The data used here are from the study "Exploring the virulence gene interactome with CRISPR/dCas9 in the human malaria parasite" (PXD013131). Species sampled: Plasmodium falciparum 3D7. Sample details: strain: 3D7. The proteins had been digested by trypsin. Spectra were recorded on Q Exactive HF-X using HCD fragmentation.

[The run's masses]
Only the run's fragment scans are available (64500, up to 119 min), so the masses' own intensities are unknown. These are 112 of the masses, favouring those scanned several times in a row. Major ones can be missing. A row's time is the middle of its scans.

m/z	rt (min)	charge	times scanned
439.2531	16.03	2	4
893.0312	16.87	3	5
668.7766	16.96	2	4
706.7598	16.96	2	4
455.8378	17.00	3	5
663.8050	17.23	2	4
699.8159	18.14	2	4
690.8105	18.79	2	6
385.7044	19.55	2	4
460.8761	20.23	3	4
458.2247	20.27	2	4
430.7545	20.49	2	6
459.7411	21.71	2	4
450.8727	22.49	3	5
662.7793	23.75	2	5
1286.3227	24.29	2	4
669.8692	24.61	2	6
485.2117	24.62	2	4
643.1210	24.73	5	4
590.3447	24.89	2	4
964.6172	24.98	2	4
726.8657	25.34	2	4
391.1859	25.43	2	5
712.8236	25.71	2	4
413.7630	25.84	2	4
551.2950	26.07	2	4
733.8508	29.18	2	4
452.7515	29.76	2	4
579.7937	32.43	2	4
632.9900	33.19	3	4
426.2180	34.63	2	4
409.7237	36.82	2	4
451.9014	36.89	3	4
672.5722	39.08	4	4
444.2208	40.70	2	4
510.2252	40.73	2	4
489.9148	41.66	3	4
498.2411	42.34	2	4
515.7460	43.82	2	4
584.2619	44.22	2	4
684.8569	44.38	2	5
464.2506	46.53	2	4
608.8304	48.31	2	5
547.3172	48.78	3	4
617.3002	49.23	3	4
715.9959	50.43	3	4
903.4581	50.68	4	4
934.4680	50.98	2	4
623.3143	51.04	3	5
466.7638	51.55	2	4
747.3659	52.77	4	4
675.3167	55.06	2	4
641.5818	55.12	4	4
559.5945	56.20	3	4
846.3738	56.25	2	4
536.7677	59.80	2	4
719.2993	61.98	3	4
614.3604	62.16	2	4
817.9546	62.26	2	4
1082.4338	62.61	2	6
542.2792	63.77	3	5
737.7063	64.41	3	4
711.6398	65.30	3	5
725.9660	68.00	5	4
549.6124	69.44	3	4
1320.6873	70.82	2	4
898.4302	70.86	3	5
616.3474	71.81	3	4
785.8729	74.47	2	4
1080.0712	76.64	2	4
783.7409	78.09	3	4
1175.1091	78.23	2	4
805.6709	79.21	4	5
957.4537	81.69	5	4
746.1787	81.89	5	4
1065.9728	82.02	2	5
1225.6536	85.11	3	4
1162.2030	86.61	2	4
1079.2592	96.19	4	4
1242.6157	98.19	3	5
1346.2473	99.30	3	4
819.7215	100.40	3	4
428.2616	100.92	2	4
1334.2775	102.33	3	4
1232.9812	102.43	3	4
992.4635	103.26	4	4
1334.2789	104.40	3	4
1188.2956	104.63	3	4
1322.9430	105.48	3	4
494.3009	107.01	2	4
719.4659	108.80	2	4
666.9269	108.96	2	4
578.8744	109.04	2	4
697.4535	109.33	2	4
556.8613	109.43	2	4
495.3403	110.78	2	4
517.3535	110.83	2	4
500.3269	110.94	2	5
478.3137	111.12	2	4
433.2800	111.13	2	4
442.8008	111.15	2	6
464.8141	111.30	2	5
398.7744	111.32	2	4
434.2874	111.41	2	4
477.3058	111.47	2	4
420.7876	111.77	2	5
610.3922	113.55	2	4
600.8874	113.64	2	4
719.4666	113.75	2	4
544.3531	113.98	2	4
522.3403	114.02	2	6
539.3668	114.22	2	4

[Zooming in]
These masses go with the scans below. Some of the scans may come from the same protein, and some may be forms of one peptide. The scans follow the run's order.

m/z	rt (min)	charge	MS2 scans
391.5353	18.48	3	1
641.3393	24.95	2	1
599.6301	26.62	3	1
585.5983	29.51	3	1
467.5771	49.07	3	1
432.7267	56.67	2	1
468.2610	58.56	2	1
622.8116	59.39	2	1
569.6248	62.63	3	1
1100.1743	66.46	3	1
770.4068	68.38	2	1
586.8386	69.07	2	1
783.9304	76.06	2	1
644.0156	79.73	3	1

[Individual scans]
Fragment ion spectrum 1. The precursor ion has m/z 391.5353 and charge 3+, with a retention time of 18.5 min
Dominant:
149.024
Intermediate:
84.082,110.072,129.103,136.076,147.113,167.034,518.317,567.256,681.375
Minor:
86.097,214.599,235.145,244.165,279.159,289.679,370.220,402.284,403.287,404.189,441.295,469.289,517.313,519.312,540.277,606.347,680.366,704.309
Proposed sequence: RVNVHYNDR - confident, 99%
Fragment annotation: 404.189 is y3, 567.256 is y4, 704.309 is y5, 370.220 is b3, 469.289 is b4, 235.145 is b4++, 606.347 is b5, 441.295 is a4, 110.072 is imm(H), 136.076 is imm(Y)

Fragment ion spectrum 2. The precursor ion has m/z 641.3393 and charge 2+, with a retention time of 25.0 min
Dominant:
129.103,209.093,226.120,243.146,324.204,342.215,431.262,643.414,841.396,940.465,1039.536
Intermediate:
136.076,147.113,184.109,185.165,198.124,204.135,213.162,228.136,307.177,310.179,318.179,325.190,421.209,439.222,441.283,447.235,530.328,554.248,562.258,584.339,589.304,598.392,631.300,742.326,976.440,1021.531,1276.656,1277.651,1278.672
Proposed sequence: NKVVVTSDEYK - confident, 99%
Fragment annotation: 147.113 is y1, 310.179 is y2, 439.222 is y3, 554.248 is y4, 742.326 is y6, 841.396 is y7, 940.465 is y8, 1039.536 is y9, 243.146 is b2, 342.215 is b3, 441.283 is b4, 129.103 is y1-H2O, 421.209 is y3-H2O, 1021.531 is y9-H2O, 226.120 is b2-NH3, 324.204 is b3-H2O, 325.190 is b3-NH3, 136.076 is imm(Y)

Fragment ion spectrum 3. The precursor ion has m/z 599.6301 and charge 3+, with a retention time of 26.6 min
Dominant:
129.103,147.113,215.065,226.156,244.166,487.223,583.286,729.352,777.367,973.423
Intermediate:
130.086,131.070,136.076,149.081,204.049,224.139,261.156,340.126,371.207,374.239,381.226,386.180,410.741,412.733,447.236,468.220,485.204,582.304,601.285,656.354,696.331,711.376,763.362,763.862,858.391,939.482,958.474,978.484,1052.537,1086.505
Proposed sequence: RNDTLEEDLKSDHPK - confident, 99%
Fragment annotation: 147.113 is y1, 244.166 is y2, 381.226 is y3, 583.286 is y5, 711.376 is y6, 412.733 is y7++, 939.482 is y8, 763.862 is y13++, 386.180 is b3, 487.223 is b4, 729.352 is b6, 858.391 is b7, 973.423 is b8, 1086.505 is b9, 777.367 is b13++, 129.103 is y1-H2O, 130.086 is y1-NH3, 226.156 is y2-H2O, 582.304 is b5-H2O, 340.126 is int(SDH), 468.220 is int(KSDH)

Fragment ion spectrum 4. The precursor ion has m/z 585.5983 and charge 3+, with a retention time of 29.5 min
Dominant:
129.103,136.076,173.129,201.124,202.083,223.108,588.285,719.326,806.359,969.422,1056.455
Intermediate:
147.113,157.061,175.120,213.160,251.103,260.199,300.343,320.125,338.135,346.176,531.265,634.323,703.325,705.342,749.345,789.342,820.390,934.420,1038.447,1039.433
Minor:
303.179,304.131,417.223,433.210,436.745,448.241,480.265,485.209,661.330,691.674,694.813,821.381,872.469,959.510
Proposed sequence: SNFNNDKNADENMIK with an M+1 precursor - fairly confident, 90%
Fragment annotation: 147.113 is y1, 260.199 is y2, 634.323 is y5, 749.345 is y6, 820.390 is y7, 703.325 is y12++, 202.083 is b2, 129.103 is y1-H2O, 694.813 is y12-NH3++

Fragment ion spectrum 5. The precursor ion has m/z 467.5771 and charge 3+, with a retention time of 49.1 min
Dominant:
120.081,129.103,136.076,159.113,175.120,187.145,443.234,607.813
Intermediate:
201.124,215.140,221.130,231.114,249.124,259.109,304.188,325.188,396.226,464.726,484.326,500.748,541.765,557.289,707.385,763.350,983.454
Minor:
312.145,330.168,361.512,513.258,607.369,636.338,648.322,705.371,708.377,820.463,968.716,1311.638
Proposed sequence: SVTIDYDLYRR - confident, 99%
Fragment annotation: 175.120 is y1, 607.369 is y4, 304.188 is y4++, 443.234 is y6++, 500.748 is y7++, 557.289 is y8++, 607.813 is y9++, 705.371 is y5-NH3, 983.454 is y7-NH3, 159.113 is a2, 187.145 is int(TI-CO), 201.124 is int(VT), 215.140 is int(TI), 330.168 is int(TID), 136.076 is imm(Y)

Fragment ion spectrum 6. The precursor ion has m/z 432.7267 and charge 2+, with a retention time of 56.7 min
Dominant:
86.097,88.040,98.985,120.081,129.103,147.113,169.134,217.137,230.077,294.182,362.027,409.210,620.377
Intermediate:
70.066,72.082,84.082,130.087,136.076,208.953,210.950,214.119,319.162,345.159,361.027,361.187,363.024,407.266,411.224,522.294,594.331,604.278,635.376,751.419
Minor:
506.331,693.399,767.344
Proposed sequence: DNLIDFK - confident, 99%
Fragment annotation: 147.113 is y1, 294.182 is y2, 409.210 is y3, 522.294 is y4, 635.376 is y5, 230.077 is b2, 129.103 is y1-H2O, 130.087 is y1-NH3, 88.040 is a1, 84.082 is imm(K-NH3), 86.097 is imm(L/I), 120.081 is imm(F)

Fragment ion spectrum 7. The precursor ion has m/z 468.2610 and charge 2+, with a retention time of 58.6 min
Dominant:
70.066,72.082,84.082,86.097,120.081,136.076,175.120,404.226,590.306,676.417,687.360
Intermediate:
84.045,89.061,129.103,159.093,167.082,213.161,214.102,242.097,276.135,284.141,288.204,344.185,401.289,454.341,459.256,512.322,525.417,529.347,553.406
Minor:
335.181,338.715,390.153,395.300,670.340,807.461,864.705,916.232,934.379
Proposed sequence: QMFQLLR - confident, 99%
Fragment annotation: 175.120 is y1, 288.204 is y2, 401.289 is y3, 529.347 is y4, 676.417 is y5, 338.715 is y5++, 807.461 is y6, 512.322 is y4-NH3, 242.097 is b2-H2O, 390.153 is b3-NH3, 459.256 is p-H2O++, 84.045 is imm(Q-NH3), 86.097 is imm(L/I), 120.081 is imm(F)

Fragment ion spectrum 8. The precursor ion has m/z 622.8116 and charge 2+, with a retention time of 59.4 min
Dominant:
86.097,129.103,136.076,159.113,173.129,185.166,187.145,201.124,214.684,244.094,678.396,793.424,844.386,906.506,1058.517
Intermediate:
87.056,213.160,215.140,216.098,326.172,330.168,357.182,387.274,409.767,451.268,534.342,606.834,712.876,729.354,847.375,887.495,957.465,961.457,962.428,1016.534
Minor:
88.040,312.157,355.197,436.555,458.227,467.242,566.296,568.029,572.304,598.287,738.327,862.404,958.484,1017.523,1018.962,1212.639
Proposed sequence: SVTIDYDLYR - confident, 99%
Fragment annotation: 451.268 is y3, 566.296 is y4, 729.354 is y5, 844.386 is y6, 957.465 is y7, 1058.517 is y8, 159.113 is a2, 312.157 is int(TID-H2O), 330.168 is int(TID), 86.097 is imm(L/I), 88.040 is imm(D), 136.076 is imm(Y)
Likely also present: YPEKQDTVIDGSFIVR (3+), giving 387.274 is y3, 534.342 is y4, 678.396 is y6, 793.424 is y7, 906.506 is y8

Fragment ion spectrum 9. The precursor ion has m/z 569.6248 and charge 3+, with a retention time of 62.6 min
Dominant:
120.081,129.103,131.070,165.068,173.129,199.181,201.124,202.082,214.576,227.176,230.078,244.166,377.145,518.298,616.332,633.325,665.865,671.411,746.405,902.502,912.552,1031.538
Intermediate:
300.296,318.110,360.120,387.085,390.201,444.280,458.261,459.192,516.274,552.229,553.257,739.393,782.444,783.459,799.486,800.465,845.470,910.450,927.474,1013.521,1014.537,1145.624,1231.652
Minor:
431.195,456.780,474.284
Proposed sequence: NDFVSLEGVLDKNEK - confident, 99%
Fragment annotation: 390.201 is y3, 518.298 is y4, 633.325 is y5, 746.405 is y6, 845.470 is y7, 902.502 is y8, 1031.538 is y9, 516.274 is y9++, 1231.652 is y11, 616.332 is y11++, 665.865 is y12++, 739.393 is y13++, 230.078 is b2, 377.145 is b3, 129.103 is y1-H2O, 1013.521 is y9-H2O, 360.120 is b3-NH3, 459.192 is b4-NH3, 202.082 is a2, 173.129 is int(SL-CO), 201.124 is int(SL), 120.081 is imm(F)

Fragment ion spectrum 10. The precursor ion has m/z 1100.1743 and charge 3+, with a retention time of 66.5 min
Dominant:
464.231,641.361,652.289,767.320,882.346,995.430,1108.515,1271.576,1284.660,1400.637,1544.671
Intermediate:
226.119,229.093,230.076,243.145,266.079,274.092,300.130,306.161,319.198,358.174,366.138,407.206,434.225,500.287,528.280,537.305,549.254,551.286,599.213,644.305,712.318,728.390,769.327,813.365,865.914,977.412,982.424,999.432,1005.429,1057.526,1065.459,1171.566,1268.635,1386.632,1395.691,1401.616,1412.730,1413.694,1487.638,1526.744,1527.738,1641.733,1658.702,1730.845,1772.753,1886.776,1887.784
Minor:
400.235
Proposed sequence: NKDGILSSQNNLQNNNGSEYLIDDGMGTMR - confident, 99%
Fragment annotation: 306.161 is y2, 407.206 is y3, 464.231 is y4, 652.289 is y6, 767.320 is y7, 882.346 is y8, 995.430 is y9, 1108.515 is y10, 1271.576 is y11, 1400.637 is y12, 1487.638 is y13, 1544.671 is y14, 1658.702 is y15, 1772.753 is y16, 1886.776 is y17, 243.145 is b2, 358.174 is b3, 528.280 is b5, 641.361 is b6, 728.390 is b7, 1057.526 is b10, 1171.566 is b11, 1284.660 is b12, 1412.730 is b13, 1526.744 is b14, 977.412 is y9-H2O, 999.432 is y18-NH3++, 226.119 is b2-NH3, 1395.691 is b13-NH3, 229.093 is int(NN), 1527.738 is b14 M+1, 1887.784 is y17 M+1

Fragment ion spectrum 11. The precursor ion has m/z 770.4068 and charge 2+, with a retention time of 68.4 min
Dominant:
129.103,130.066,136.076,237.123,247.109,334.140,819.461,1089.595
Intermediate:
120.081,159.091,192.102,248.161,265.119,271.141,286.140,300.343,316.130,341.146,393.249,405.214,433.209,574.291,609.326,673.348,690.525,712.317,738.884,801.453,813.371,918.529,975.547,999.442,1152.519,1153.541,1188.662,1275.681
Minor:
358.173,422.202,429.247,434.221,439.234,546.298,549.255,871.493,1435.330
Proposed sequence: YTSVNGVPLSEFVK - confident, 99%
Fragment annotation: 393.249 is y3, 609.326 is y5, 819.461 is y7, 918.529 is y8, 975.547 is y9, 1089.595 is y10, 1188.662 is y11, 1275.681 is y12, 265.119 is b2, 129.103 is y1-H2O, 801.453 is y7-H2O, 247.109 is b2-H2O, 334.140 is b3-H2O, 433.209 is b4-H2O, 237.123 is a2, 271.141 is int(VNG), 358.173 is int(SVNG), 574.291 is int(PLSEF), 120.081 is imm(F), 136.076 is imm(Y)

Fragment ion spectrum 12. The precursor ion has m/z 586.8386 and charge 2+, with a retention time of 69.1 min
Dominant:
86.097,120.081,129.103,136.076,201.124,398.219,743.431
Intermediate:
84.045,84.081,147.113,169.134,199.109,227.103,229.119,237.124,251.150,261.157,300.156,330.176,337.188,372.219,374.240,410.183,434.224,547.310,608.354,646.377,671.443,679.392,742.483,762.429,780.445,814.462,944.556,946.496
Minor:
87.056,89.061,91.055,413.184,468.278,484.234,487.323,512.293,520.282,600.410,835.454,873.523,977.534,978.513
Proposed sequence: EVAMAALILNK - confident, 99%
Fragment annotation: 147.113 is y1, 261.157 is y2, 374.240 is y3, 487.323 is y4, 600.410 is y5, 671.443 is y6, 742.483 is y7, 873.523 is y8, 944.556 is y9, 229.119 is b2, 300.156 is b3, 129.103 is y1-H2O, 413.184 is b4-H2O, 201.124 is a2, 84.045 is imm(E-H2O), 84.081 is imm(K-NH3), 86.097 is imm(L/I), 87.056 is imm(N)

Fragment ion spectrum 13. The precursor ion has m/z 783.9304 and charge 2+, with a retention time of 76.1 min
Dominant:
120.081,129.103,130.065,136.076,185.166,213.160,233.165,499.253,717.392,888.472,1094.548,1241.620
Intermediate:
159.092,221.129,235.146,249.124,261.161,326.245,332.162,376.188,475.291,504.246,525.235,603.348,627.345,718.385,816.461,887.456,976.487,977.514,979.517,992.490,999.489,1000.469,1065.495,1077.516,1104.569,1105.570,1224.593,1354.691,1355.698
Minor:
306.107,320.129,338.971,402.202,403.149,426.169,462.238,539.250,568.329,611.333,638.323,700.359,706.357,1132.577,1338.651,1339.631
Proposed sequence: LVIFDYVNQNTIK - confident, 99%
Fragment annotation: 475.291 is y4, 603.348 is y5, 717.392 is y6, 816.461 is y7, 979.517 is y8, 1094.548 is y9, 1241.620 is y10, 213.160 is b2, 326.245 is b3, 129.103 is y1-H2O, 700.359 is y6-NH3, 1077.516 is y9-NH3, 1224.593 is y10-NH3, 718.385 is y12-H2O++, 185.166 is a2, 233.165 is int(IF-CO), 261.161 is int(IF), 376.188 is int(IFD), 426.169 is int(FDY), 525.235 is int(FDYV), 539.250 is int(IFDY), 120.081 is imm(F), 136.076 is imm(Y)

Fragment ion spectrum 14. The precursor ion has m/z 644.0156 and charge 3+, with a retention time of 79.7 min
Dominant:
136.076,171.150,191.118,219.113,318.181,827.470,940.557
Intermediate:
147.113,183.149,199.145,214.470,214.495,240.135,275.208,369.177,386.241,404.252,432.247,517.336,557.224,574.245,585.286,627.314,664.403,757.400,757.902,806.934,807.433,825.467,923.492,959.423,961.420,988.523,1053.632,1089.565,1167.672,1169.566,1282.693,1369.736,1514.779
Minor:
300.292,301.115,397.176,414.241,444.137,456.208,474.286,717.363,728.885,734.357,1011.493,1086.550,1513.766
Proposed sequence: AFVVGSSDNLLYFIEKK - confident, 99%
Fragment annotation: 147.113 is y1, 275.208 is y2, 404.252 is y3, 517.336 is y4, 664.403 is y5, 827.470 is y6, 414.241 is y6++, 940.557 is y7, 1053.632 is y8, 1167.672 is y9, 1282.693 is y10, 1369.736 is y11, 728.885 is y12++, 757.400 is y13++, 806.934 is y14++, 219.113 is b2, 318.181 is b3, 386.241 is y3-H2O, 1086.550 is b11-NH3, 191.118 is a2, 171.150 is int(VV-CO), 199.145 is int(VV), 136.076 is imm(Y), 757.902 is y13++ M+1, 807.433 is y14++ M+1

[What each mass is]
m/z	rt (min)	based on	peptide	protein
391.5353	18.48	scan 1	RVNVHYNDR	Uncharacterized protein (Q8IL16)
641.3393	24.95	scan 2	NKVVVTSDEYK	Large ribosomal subunit protein eL22 (Q8IB51)
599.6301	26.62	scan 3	RNDTLEEDLKSDHPK	Uncharacterized protein (Q8IL16)
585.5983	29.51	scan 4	SNFNNDKNADENMIK with an M+1 precursor	Uncharacterized protein (Q8I259)
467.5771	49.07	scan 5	SVTIDYDLYRR	Uncharacterized protein (Q8IL16)
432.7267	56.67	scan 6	DNLIDFK	Uncharacterized protein (Q8IL16)
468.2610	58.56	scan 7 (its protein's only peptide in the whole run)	QMFQLLR	CCAAT-box DNA binding protein subunit B (Q8IBT7) (rests on one peptide)
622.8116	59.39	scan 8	SVTIDYDLYR	Uncharacterized protein (Q8IL16)
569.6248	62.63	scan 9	NDFVSLEGVLDKNEK	Uncharacterized protein (Q8I259)
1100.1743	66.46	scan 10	NKDGILSSQNNLQNNNGSEYLIDDGMGTMR	Uncharacterized protein (Q8I259)
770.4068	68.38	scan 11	YTSVNGVPLSEFVK	L-lactate dehydrogenase (C6KT25)
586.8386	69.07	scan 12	EVAMAALILNK	Ubiquitin carboxyl-terminal hydrolase (Q8I1U8)
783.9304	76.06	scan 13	LVIFDYVNQNTIK	Coatomer subunit beta' (Q8I390)
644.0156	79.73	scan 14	AFVVGSSDNLLYFIEKK	Transcription elongation factor s-II, putative (Q8IBV2)

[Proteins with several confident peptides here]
- Scans 1, 3, 5, 6 and 8: 5 peptides of Uncharacterized protein (PF3D7_1445700, Q8IL16). These scans cover residues 78-86, 191-197, 213-223 and 263-277 of its 351 residues.
- Scans 4, 9 and 10: 3 peptides of Uncharacterized protein (PF3D7_0108300, Q8I259). These scans cover residues 252-281 and 907-936 of its 2221 residues.